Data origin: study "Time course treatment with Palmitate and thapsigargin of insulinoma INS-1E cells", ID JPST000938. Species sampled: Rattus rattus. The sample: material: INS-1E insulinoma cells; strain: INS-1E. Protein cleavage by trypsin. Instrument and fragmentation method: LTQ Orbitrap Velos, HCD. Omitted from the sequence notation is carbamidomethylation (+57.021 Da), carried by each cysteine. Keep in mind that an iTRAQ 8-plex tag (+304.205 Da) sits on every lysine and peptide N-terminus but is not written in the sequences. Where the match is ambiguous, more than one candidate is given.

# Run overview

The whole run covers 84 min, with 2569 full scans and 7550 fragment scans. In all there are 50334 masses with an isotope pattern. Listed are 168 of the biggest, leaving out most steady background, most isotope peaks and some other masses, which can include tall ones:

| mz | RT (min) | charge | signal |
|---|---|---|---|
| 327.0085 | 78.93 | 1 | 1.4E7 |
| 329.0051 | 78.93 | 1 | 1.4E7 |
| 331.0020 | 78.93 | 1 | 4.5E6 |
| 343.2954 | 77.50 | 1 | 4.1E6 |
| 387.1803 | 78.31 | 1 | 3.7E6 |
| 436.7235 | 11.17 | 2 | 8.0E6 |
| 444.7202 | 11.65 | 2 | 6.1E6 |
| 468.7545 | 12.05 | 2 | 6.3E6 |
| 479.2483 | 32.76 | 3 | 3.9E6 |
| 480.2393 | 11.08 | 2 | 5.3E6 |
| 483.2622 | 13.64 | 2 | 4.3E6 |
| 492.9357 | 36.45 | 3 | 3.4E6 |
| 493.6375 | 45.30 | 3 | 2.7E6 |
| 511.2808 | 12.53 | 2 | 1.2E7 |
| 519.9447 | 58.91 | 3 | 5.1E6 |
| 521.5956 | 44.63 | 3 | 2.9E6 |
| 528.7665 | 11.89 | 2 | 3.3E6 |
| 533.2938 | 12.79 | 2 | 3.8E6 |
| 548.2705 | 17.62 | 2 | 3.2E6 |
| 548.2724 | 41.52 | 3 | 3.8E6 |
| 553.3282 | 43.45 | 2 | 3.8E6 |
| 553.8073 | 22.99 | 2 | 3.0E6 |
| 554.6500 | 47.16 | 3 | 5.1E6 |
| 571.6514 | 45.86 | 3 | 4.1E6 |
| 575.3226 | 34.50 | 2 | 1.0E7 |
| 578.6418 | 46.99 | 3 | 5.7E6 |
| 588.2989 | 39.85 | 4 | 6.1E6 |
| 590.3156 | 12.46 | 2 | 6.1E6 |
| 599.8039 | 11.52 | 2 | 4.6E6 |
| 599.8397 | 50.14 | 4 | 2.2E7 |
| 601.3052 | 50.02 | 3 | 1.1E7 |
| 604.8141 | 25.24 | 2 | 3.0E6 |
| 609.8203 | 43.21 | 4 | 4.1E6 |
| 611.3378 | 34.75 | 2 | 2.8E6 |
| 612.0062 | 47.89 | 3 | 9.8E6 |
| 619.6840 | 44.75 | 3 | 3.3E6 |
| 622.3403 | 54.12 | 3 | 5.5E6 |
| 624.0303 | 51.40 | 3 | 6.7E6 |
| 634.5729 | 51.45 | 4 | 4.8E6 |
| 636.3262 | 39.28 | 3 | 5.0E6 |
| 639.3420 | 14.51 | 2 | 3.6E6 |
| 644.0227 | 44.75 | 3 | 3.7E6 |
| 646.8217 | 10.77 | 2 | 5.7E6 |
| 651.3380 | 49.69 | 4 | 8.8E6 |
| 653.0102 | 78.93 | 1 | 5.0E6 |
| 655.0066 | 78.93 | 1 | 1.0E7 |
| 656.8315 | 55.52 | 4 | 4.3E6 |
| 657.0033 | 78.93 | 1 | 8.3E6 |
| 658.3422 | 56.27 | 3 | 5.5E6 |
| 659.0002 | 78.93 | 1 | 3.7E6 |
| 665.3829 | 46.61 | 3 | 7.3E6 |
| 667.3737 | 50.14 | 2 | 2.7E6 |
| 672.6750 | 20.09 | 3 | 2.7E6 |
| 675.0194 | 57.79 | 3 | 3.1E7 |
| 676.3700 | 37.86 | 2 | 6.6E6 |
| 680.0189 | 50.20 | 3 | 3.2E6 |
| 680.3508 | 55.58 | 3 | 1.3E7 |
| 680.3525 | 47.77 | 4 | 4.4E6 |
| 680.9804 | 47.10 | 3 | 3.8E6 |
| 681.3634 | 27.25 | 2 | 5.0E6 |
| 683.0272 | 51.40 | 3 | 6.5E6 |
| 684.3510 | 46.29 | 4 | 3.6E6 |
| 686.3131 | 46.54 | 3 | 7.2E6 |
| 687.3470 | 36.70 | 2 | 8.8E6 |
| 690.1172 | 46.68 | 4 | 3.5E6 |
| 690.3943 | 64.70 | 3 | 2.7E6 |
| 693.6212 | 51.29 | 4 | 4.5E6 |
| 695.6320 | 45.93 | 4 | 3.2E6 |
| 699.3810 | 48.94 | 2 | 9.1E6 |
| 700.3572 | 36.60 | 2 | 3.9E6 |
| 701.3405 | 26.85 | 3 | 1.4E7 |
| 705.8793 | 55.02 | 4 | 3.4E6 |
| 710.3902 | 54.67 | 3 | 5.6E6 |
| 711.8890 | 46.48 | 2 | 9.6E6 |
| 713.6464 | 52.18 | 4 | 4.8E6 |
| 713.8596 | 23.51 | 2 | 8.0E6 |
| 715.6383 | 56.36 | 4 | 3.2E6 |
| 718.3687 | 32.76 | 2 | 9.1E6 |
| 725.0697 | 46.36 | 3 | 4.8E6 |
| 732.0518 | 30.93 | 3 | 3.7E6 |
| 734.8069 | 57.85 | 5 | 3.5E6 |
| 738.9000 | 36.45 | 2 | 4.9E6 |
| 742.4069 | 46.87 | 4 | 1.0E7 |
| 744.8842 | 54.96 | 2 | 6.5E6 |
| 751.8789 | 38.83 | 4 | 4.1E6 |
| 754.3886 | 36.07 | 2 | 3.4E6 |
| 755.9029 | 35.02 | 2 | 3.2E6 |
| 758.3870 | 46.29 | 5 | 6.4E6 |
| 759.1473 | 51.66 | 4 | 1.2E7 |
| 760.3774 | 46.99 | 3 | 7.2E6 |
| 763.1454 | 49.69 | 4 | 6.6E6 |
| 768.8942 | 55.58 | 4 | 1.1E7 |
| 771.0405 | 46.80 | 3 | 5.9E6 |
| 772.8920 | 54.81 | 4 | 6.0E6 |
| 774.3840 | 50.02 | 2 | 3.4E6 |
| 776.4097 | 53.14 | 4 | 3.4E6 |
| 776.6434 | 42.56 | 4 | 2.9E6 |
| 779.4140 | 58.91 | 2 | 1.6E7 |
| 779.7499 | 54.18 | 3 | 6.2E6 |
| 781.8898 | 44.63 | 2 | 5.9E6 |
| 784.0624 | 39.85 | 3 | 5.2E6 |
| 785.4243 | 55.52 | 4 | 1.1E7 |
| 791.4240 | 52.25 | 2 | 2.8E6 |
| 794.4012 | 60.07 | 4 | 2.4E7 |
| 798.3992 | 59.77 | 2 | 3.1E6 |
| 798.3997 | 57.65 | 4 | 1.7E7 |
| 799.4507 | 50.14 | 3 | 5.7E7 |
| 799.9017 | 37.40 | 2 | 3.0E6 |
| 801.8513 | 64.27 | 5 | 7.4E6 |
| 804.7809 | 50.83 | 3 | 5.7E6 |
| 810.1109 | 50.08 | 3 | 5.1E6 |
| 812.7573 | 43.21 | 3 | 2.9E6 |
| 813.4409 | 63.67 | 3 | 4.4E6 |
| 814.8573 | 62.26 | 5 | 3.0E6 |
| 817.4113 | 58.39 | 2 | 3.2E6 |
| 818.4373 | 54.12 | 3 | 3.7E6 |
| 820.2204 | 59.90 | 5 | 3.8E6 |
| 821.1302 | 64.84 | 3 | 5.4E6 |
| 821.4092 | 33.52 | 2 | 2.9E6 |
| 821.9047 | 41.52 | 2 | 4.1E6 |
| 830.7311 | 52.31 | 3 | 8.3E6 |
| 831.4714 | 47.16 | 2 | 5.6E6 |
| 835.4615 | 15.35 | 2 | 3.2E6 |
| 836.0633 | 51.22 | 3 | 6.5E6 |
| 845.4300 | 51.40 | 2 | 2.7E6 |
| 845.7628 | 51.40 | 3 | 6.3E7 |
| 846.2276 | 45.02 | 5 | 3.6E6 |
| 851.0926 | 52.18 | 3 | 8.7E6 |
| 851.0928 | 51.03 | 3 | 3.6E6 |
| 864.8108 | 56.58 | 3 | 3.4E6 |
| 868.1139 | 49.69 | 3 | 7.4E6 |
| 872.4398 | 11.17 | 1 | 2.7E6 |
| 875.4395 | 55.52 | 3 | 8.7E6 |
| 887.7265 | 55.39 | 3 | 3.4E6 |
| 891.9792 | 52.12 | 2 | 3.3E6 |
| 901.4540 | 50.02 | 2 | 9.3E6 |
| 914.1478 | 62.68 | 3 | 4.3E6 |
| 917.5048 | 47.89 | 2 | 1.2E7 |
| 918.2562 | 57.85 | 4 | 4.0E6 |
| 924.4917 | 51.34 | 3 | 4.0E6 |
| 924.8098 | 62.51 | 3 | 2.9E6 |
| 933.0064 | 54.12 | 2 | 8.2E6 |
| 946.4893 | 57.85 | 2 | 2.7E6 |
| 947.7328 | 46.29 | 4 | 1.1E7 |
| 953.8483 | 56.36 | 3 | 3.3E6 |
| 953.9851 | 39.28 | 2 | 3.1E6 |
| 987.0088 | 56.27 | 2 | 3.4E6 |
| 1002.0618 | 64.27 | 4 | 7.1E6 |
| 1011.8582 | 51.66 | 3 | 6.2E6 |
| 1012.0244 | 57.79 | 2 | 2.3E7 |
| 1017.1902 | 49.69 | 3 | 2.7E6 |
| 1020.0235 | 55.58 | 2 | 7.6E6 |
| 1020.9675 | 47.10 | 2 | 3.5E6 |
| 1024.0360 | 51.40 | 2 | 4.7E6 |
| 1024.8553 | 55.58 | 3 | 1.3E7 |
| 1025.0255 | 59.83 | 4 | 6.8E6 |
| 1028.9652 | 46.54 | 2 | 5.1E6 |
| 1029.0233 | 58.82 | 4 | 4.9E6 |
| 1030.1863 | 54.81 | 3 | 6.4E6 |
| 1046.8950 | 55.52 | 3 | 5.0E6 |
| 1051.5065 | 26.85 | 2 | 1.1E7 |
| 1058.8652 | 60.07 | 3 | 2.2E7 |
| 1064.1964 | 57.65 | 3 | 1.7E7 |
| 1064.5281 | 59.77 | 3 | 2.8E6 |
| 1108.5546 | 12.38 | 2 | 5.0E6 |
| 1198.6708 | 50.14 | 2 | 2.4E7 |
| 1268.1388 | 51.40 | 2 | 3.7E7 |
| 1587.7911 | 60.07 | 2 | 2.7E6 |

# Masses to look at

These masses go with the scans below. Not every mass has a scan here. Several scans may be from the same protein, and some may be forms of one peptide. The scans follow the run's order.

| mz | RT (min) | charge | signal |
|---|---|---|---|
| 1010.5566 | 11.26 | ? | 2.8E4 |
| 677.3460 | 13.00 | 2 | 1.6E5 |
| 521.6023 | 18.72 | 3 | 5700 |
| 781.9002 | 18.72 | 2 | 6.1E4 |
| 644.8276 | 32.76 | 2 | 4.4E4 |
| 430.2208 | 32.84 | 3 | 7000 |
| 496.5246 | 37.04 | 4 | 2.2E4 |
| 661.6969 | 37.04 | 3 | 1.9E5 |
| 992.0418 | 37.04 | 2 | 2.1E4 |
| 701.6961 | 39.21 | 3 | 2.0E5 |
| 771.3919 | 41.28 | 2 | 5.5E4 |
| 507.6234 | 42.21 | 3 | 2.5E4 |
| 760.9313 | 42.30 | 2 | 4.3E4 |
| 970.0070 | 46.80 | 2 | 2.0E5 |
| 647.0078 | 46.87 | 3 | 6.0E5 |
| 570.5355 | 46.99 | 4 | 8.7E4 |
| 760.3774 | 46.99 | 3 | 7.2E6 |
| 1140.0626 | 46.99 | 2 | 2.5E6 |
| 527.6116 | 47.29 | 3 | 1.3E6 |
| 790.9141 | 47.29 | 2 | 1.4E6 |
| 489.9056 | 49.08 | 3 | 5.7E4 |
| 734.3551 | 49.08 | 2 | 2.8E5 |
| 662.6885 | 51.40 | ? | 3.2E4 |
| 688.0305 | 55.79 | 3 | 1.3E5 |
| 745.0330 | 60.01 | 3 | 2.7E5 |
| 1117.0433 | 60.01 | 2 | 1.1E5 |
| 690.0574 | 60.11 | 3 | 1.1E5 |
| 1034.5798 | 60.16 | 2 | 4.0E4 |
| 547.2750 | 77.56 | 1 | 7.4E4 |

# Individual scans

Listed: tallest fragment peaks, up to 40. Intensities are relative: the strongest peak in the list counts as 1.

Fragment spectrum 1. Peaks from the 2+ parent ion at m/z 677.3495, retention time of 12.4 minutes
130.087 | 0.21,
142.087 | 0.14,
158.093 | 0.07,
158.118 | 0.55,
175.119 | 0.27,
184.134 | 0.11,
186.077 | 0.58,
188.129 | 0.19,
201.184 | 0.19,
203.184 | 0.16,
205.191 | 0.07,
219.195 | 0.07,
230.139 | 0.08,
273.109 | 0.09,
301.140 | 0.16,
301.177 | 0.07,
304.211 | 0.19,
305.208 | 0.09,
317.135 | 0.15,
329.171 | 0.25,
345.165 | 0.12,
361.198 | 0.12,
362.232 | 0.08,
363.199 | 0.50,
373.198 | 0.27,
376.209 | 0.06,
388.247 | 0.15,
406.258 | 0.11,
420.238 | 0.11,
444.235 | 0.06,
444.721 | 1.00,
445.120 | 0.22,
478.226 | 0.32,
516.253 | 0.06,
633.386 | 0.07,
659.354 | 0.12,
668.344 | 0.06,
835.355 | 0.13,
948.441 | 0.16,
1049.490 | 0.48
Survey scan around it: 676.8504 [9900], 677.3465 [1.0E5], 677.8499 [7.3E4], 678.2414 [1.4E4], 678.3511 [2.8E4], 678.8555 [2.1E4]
Candidate sequences:
1. TLNQDDSTR (99%)
From: Sp110 nuclear body protein (Sp110, Q3KRF1, Rattus norvegicus)
Assignments:
363.199	y3
478.226	y4
175.119	y1
948.441	y8
835.355	y7
406.258	b1
305.208	cleaved tag
633.386	b3
158.093	y1-NH3
668.344	parent-H2O++

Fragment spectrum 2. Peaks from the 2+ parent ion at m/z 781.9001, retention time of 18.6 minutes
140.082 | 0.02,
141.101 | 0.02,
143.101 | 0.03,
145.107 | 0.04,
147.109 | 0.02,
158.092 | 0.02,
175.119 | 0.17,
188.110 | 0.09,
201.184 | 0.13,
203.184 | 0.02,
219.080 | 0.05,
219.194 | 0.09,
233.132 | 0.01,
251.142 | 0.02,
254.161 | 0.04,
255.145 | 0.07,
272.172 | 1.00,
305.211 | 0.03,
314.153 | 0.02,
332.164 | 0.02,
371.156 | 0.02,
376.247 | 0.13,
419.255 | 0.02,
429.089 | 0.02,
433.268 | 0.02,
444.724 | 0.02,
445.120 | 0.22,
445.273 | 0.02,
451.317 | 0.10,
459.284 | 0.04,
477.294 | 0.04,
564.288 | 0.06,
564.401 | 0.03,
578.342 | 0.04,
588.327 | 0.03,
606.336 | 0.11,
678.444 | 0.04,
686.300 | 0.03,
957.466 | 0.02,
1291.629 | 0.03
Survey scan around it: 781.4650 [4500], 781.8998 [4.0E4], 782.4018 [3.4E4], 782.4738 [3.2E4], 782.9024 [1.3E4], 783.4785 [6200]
Candidate sequences:
1. ATEPGSEVTDPR (90%)
From: DNA-directed RNA polymerase I subunit RPA34 (Polr1g, A6J8M5, Rattus norvegicus)
Assignments:
272.172	y2
175.119	y1
376.247	b1
606.336	b3
255.145	y2-NH3
477.294	b2
459.284	b2-H2O
578.342	a3
254.161	y2-H2O
305.211	cleaved tag
588.327	b3-H2O
1291.629	b10
957.466	y9
158.092	y1-NH3
371.156	internal EPGS

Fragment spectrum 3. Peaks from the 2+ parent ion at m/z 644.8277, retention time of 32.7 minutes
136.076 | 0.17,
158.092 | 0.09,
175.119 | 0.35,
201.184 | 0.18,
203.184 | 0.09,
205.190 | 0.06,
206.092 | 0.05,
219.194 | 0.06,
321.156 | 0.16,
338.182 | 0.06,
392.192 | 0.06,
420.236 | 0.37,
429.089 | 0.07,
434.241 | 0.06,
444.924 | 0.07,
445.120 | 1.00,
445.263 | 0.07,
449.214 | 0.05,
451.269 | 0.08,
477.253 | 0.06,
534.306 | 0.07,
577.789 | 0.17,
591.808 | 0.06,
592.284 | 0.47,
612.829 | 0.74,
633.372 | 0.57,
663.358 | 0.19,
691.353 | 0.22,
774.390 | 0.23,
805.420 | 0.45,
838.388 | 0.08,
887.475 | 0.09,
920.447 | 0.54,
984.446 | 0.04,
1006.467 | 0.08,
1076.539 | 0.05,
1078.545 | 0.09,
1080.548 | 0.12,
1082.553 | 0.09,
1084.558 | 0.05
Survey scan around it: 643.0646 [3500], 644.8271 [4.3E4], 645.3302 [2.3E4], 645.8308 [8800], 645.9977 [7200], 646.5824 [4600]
Candidate sequences:
1. DGDVM[Oxidation]LYR (99%)
From: tRNA (34-2'-O)-methyltransferase regulator WDR6 (Wdr6, Q5XFW6, Rattus norvegicus)
Assignments:
612.829	parent-CH4SO++
633.372	y5-CH4SO
592.284	b3
805.420	y7-CH4SO
420.236	b1
175.119	y1
774.390	b5-CH4SO
691.353	b4
663.358	a4
136.076	imm(Y)
321.156	y2-NH3
158.092	y1-NH3
887.475	b6-CH4SO
838.388	b5
451.269	y3
534.306	y4-CH4SO
477.253	b2
338.182	y2
434.241	y3-NH3

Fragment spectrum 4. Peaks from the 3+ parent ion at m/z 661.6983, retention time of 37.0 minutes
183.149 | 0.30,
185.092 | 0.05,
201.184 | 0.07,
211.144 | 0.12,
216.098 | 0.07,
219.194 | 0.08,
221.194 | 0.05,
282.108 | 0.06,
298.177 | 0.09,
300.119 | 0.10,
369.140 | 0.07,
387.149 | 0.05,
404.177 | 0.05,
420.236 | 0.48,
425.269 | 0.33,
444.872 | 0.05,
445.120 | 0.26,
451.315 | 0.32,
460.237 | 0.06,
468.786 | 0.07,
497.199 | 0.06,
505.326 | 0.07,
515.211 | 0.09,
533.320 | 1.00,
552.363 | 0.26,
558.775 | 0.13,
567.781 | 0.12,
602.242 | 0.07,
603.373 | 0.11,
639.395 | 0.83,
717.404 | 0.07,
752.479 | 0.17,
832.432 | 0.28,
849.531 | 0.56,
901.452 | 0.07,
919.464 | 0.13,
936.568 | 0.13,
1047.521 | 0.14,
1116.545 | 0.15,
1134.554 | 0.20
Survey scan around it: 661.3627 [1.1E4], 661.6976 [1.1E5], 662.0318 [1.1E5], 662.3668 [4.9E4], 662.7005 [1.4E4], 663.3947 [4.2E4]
Candidate sequences:
1. DIPSDSQSPISTK (99%)
From: Myb-binding protein 1A (Mybbp1a, O35821, Rattus norvegicus)
Assignments:
533.320	b2
639.395	y3
849.531	y5
420.236	b1
425.269	y5++
451.315	y1
183.149	internal IP-CO
832.432	b5
552.363	y2
1134.554	b8
752.479	y4
1116.545	b8-H2O
1047.521	b7
936.568	y6
919.464	b6
211.144	internal IP
300.119	internal PSD
515.211	internal PSDSQ
298.177	internal IPS
717.404	b4
216.098	internal SQ
505.326	a2
468.786	y6++
901.452	b6-H2O
602.242	internal PSDSQS
282.108	internal PSD-H2O
185.092	internal PS
387.149	internal PSDS

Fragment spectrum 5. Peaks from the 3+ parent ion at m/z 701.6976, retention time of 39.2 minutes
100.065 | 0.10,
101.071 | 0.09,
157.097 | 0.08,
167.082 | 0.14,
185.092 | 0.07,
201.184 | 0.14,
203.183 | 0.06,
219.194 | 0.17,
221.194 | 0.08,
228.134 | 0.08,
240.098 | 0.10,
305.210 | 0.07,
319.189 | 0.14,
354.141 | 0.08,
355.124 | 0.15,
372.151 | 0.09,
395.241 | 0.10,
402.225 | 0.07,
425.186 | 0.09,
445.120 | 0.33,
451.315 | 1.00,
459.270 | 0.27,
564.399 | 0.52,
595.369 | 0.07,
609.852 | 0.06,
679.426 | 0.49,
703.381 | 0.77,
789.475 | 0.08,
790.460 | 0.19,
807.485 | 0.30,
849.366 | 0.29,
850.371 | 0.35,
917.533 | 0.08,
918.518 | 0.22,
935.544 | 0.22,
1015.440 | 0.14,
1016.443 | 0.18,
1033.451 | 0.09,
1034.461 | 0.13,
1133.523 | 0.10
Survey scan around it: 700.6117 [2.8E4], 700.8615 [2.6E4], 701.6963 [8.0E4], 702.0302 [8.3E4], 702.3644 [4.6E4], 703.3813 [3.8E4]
Candidate sequences: no reliable match

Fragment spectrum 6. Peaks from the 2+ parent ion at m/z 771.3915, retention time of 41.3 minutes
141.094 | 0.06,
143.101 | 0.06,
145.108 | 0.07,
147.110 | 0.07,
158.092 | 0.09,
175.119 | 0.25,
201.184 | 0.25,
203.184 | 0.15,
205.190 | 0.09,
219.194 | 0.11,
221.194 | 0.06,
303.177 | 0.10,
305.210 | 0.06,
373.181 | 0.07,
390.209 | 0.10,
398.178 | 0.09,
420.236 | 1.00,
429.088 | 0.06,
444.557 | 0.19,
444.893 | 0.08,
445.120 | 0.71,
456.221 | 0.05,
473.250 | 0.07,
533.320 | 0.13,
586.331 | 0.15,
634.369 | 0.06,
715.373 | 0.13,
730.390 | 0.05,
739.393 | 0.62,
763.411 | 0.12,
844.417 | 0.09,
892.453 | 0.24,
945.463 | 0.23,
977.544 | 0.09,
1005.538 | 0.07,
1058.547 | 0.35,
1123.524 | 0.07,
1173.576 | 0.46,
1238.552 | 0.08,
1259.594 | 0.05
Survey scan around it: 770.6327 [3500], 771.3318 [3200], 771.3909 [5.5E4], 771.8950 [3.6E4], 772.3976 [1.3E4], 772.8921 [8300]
Candidate sequences:
1. DITEEIM[Oxidation]SGAR (99%)
From: Eukaryotic translation initiation factor 4 gamma 1 (Eif4g1, D3ZU13, Rattus norvegicus)
Assignments:
420.236	b1
739.393	parent-CH4SO++
1058.547	y10-CH4SO
175.119	y1
892.453	b5
945.463	y9-CH4SO
586.331	y6-CH4SO
715.373	y7-CH4SO
533.320	b2
763.411	b4
390.209	y4
303.177	y3
844.417	y8-CH4SO
977.544	a6
158.092	y1-NH3
1005.538	b6
473.250	y5-CH4SO
373.181	y4-NH3
634.369	b3
305.210	cleaved tag

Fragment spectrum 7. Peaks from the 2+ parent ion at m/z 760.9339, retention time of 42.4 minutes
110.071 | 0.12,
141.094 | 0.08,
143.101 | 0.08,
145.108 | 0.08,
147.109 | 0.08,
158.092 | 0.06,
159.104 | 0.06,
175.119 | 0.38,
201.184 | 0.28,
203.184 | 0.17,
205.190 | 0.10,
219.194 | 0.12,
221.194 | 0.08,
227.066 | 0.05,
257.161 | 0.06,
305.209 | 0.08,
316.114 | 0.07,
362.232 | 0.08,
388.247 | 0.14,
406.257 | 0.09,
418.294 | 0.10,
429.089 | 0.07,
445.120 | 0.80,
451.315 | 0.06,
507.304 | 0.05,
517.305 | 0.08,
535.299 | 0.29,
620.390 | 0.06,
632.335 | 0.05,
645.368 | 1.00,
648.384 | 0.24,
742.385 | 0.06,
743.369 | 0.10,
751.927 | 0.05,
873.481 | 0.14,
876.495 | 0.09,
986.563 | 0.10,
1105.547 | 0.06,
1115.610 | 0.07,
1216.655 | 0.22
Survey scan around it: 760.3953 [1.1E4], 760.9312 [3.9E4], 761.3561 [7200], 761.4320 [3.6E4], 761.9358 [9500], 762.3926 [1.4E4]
Candidate sequences:
1. TELIDGNTVVR (99%)
From: Epithelial splicing regulatory protein 1 (Esrp1, B2RYD2, Rattus norvegicus)
Assignments:
645.368	y6
175.119	y1
535.299	b2
648.384	b3
873.481	y8
986.563	y9
743.369	y7-NH3
406.257	b1
876.495	b5
305.209	cleaved tag
1115.610	y10
620.390	a3
158.092	y1-NH3
257.161	y2-NH3
742.385	y7-H2O
751.927	parent-H2O++
507.304	a2

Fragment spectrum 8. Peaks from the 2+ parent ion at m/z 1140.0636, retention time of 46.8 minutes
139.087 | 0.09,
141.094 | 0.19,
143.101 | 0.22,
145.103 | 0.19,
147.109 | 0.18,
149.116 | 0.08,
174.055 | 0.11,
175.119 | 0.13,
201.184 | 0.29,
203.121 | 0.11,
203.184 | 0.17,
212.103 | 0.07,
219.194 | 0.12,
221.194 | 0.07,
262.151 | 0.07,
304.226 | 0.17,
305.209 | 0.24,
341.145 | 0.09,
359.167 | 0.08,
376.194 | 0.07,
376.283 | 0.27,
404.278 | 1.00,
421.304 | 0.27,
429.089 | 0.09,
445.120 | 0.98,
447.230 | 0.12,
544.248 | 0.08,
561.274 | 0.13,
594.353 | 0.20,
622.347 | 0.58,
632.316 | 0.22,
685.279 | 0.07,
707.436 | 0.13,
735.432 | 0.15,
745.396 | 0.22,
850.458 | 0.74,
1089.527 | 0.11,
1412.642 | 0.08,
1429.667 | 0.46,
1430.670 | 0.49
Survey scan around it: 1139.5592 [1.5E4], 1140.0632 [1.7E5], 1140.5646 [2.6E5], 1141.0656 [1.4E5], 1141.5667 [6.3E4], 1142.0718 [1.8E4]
Candidate sequences:
1. VW[Dioxidation]LDPNETNEIANANSR (90%)
From: Large ribosomal subunit protein eL19 (Rpl19, P84100, Rattus norvegicus)
Assignments:
404.278	b1
850.458	b4
622.347	b2
1430.670	y13 isotope
1429.667	y13
376.283	a1
305.209	cleaved tag
745.396	y7
632.316	y6
594.353	a2
735.432	b3
175.119	y1
561.274	y5
707.436	a3
447.230	y4
1089.527	y10
341.145	internal PNE
544.248	y5-NH3
1412.642	y13-NH3
359.167	y3-NH3
262.151	y2
376.194	y3
212.103	internal PN
685.279	internal PNETNE

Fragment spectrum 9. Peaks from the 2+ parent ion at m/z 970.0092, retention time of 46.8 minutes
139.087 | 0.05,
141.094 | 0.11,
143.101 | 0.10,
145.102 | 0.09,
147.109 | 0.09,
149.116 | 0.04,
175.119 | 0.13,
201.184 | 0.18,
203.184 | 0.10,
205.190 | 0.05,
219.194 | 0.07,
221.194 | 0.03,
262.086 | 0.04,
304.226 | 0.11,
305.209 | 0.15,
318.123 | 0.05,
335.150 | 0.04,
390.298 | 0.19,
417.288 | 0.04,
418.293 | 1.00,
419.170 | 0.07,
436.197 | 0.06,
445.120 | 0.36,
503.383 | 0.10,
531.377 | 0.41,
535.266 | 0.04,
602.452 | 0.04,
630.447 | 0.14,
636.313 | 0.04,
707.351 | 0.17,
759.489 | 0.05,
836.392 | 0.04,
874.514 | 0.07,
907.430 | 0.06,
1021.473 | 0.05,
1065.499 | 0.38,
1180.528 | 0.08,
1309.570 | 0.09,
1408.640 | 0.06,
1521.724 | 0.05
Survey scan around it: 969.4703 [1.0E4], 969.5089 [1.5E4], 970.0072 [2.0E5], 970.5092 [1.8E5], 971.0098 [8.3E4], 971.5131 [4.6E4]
Candidate sequences:
1. LLVEDGTAEATVTCR (99%)
From: CST complex subunit CTC1 (Ctc1, A0A8I6AE77, Rattus norvegicus)
Assignments:
418.293	b1
531.377	b2
1065.499	y10
390.298	a1
707.351	y6
305.209	cleaved tag
630.447	b3
175.119	y1
503.383	a2
1309.570	y12
1180.528	y11
419.170	y3-NH3
874.514	b5
1408.640	y13
436.197	y3
907.430	y8
759.489	b4
318.123	y2-NH3
1521.724	y14
535.266	y4
602.452	a3
636.313	y5
335.150	y2
836.392	y7
262.086	internal TC

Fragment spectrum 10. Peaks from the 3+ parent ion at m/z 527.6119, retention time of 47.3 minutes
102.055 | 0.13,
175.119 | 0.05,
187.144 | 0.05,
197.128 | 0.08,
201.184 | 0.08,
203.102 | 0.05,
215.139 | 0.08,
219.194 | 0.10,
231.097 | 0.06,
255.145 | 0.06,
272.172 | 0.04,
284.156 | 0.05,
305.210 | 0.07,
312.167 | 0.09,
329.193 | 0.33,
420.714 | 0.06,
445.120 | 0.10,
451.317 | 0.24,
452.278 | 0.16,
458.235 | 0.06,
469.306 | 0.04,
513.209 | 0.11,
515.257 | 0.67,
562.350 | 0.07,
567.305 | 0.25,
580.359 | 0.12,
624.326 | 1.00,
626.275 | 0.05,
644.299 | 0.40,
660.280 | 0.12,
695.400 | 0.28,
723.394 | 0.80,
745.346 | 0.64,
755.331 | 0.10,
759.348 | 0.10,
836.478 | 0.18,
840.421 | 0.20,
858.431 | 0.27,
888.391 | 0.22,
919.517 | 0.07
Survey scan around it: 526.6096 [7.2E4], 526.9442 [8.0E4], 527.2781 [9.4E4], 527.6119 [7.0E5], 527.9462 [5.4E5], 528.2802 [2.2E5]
Candidate sequences:
1. FDGVLTEGEGPR (99%)
From: ERO1-like protein alpha (Ero1a, Q8R4A1, Rattus norvegicus)
Assignments:
624.326	b3
723.394	b4
515.257	y5
745.346	y7
644.299	y6
329.193	y3
695.400	a4
858.431	y8
567.305	b2
840.421	y8-H2O
836.478	b5
452.278	b1
102.055	imm(E)
312.167	y3-NH3
197.128	internal LT-H2O
215.139	internal LT
305.210	cleaved tag
919.517	b6-H2O
458.235	y4
231.097	internal TE
420.714	y8-H2O++
255.145	y2-NH3
203.102	internal TE-CO
187.144	internal LT-CO
175.119	y1
272.172	y2

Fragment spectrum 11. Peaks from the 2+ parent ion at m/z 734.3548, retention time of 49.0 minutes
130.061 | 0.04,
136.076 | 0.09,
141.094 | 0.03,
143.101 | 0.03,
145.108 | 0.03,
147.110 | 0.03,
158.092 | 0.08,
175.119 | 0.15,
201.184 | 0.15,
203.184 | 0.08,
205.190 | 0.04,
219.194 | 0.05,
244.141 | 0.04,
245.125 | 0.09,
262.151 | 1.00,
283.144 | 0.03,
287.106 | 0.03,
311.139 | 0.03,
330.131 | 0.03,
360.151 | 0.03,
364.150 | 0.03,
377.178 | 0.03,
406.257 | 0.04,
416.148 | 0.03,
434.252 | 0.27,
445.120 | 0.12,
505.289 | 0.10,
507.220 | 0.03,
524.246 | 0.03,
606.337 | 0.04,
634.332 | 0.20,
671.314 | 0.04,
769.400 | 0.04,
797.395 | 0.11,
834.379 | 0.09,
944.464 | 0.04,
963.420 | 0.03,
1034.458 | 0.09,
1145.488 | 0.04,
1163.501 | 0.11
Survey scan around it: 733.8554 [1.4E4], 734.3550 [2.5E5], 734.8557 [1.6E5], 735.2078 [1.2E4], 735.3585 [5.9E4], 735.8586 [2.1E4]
Candidate sequences:
1. EAEYFFDSR (99%)
From: RNA uridylyltransferase (Tut4, A0A8I6GFX3, Rattus norvegicus)
Assignments:
262.151	y2
434.252	b1
634.332	b3
175.119	y1
797.395	b4
505.289	b2
245.125	y2-NH3
1034.458	y8
136.076	imm(Y)
834.379	y6
158.092	y1-NH3
769.400	a4
944.464	b5
606.337	a3
671.314	y5
244.141	y2-H2O
406.257	a1
283.144	internal YF-CO
377.178	y3
963.420	y7
360.151	y3-NH3
507.220	y4-NH3
364.150	internal AEY
311.139	internal YF
524.246	y4

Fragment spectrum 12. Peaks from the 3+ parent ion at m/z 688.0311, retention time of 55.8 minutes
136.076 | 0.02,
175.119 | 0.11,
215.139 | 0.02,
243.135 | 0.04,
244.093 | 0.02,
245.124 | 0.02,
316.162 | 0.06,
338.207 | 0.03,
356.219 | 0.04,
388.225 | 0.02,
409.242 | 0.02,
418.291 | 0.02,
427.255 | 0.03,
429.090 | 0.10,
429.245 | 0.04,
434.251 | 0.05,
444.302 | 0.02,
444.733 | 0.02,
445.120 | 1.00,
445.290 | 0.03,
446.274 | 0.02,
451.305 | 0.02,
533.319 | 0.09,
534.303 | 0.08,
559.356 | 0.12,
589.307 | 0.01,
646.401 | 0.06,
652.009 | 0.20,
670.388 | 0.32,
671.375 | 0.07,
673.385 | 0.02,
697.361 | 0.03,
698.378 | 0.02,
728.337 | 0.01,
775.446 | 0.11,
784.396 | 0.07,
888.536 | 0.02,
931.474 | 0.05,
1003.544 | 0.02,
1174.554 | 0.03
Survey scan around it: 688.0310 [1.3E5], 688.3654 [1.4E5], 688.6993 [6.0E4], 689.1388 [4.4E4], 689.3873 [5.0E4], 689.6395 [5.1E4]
Candidate sequences:
1. EVIEIDQFSYPVYR (99%)
From: RCC1 and BTB domain-containing protein 1 (Rcbtb1, A6KHE8, Rattus norvegicus)
Assignments:
775.446	b4
175.119	y1
533.319	b2
534.303	y4
784.396	y6
646.401	b3
434.251	b1
931.474	y7
356.219	internal IEI
697.361	y5
338.207	internal IEI-H2O
1174.554	y9
1003.544	b6
136.076	imm(Y)
888.536	b5

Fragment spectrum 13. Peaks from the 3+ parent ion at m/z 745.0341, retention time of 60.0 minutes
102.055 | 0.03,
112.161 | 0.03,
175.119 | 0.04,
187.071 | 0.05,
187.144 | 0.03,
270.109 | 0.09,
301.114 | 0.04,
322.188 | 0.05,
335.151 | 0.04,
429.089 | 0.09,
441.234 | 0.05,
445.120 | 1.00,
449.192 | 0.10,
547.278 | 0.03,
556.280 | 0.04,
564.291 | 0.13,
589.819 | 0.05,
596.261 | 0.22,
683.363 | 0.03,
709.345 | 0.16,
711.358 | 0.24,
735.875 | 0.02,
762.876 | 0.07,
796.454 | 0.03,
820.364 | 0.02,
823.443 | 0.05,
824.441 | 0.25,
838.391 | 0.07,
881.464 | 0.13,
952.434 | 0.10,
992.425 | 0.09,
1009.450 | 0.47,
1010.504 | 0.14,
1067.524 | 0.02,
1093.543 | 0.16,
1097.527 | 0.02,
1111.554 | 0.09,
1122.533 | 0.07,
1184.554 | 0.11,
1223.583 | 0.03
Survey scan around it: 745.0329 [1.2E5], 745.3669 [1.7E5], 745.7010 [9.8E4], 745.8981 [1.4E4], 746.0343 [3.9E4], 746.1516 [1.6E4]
Candidate sequences:
1. SGDFLGETIGNELFNCR (99%)
From: Ubiquitin carboxyl-terminal hydrolase 34 (Usp34, A0A8I5ZVK3, Rattus norvegicus)
Assignments:
1009.450	y8
824.441	b5
711.358	b4
596.261	y4
709.345	y5
1093.543	b8-H2O
1010.504	b7
564.291	b3
881.464	b6
952.434	y7
449.192	y3
992.425	y8-NH3
1111.554	b8
1122.533	y9
838.391	y6
187.071	internal GE
301.114	internal GNE
175.119	y1
335.151	y2
683.363	a4
1223.583	y10
102.055	imm(E)
796.454	a5
820.364	y6-H2O

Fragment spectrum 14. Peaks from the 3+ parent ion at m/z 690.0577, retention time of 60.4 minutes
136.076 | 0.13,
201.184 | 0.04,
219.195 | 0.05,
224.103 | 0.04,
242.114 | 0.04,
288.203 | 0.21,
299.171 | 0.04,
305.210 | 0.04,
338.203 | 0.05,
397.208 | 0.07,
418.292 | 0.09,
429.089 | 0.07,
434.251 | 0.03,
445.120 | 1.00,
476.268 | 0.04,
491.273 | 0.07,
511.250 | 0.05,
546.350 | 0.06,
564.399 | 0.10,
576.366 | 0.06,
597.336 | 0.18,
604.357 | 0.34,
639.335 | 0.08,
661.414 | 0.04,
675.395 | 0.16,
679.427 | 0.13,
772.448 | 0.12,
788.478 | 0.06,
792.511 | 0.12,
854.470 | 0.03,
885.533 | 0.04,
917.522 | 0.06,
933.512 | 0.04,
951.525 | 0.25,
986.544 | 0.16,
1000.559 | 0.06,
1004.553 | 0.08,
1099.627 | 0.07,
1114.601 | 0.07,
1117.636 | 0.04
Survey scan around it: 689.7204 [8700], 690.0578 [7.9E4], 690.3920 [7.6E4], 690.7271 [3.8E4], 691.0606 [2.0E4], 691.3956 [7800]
Candidate sequences:
1. IQELESLPGSLPPDLR (99%)
From: SWI/SNF-related matrix-associated actin-dependent regulator of chromatin a2 (Smarca2, Q6DUH4, Rattus norvegicus)
Assignments:
951.525	y9
288.203	y2
597.336	y5
986.544	b6-H2O
675.395	b3
418.292	b1
1004.553	b6
1099.627	b7-H2O
546.350	b2
917.522	b5
788.478	b4
224.103	internal PGS-H2O
305.210	cleaved tag
1117.636	b7
299.171	y5++
933.512	y9-H2O
476.268	y9++
242.114	internal PGS
854.470	y8

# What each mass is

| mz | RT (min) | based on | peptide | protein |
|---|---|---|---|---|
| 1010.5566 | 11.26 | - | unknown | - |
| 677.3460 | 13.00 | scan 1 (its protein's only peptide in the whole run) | TLNQDDSTR | Sp110 (rests on one peptide) |
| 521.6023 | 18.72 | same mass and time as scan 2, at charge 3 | ATEPGSEVTDPR | Polr1g |
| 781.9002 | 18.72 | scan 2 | ATEPGSEVTDPR | Polr1g |
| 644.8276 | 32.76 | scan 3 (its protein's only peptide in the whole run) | DGDVM[Oxidation]LYR | Wdr6 (rests on one peptide) |
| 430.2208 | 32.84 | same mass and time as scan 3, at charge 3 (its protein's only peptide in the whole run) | DGDVM[Oxidation]LYR | Wdr6 (rests on one peptide) |
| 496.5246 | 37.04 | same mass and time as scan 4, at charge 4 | DIPSDSQSPISTK | Mybbp1a |
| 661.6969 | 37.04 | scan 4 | DIPSDSQSPISTK | Mybbp1a |
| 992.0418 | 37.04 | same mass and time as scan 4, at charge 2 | DIPSDSQSPISTK | Mybbp1a |
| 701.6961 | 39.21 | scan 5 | unknown | - |
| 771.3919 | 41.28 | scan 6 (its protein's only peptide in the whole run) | DITEEIM[Oxidation]SGAR | Eif4g1 (rests on one peptide) |
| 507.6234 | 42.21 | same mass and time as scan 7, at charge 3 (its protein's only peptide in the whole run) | TELIDGNTVVR | Esrp1 (rests on one peptide) |
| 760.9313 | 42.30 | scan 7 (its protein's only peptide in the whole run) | TELIDGNTVVR | Esrp1 (rests on one peptide) |
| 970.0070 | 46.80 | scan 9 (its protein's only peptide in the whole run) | LLVEDGTAEATVTCR | Ctc1 (rests on one peptide) |
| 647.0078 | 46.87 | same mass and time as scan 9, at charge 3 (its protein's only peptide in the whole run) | LLVEDGTAEATVTCR | Ctc1 (rests on one peptide) |
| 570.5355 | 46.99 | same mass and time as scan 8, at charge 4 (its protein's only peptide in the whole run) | VW[Dioxidation]LDPNETNEIANANSR | Rpl19 (rests on one peptide) |
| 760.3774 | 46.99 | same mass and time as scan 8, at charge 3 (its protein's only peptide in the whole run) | VW[Dioxidation]LDPNETNEIANANSR | Rpl19 (rests on one peptide) |
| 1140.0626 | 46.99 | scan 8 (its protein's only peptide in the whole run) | VW[Dioxidation]LDPNETNEIANANSR | Rpl19 (rests on one peptide) |
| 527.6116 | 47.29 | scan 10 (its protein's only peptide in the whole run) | FDGVLTEGEGPR | Ero1a (rests on one peptide) |
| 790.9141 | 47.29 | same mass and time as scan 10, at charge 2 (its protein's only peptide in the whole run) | FDGVLTEGEGPR | Ero1a (rests on one peptide) |
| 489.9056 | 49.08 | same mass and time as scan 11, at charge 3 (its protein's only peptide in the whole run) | EAEYFFDSR | Tut4 (rests on one peptide) |
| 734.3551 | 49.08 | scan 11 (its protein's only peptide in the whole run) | EAEYFFDSR | Tut4 (rests on one peptide) |
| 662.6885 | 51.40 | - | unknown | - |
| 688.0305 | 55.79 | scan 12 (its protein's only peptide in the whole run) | EVIEIDQFSYPVYR | Rcbtb1 (rests on one peptide) |
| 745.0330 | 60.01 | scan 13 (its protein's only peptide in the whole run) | SGDFLGETIGNELFNCR | Usp34 (rests on one peptide) |
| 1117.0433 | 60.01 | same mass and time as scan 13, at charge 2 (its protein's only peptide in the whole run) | SGDFLGETIGNELFNCR | Usp34 (rests on one peptide) |
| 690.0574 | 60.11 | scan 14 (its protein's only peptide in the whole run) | IQELESLPGSLPPDLR | Smarca2 (rests on one peptide) |
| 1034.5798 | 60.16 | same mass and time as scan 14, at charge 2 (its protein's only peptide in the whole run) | IQELESLPGSLPPDLR | Smarca2 (rests on one peptide) |
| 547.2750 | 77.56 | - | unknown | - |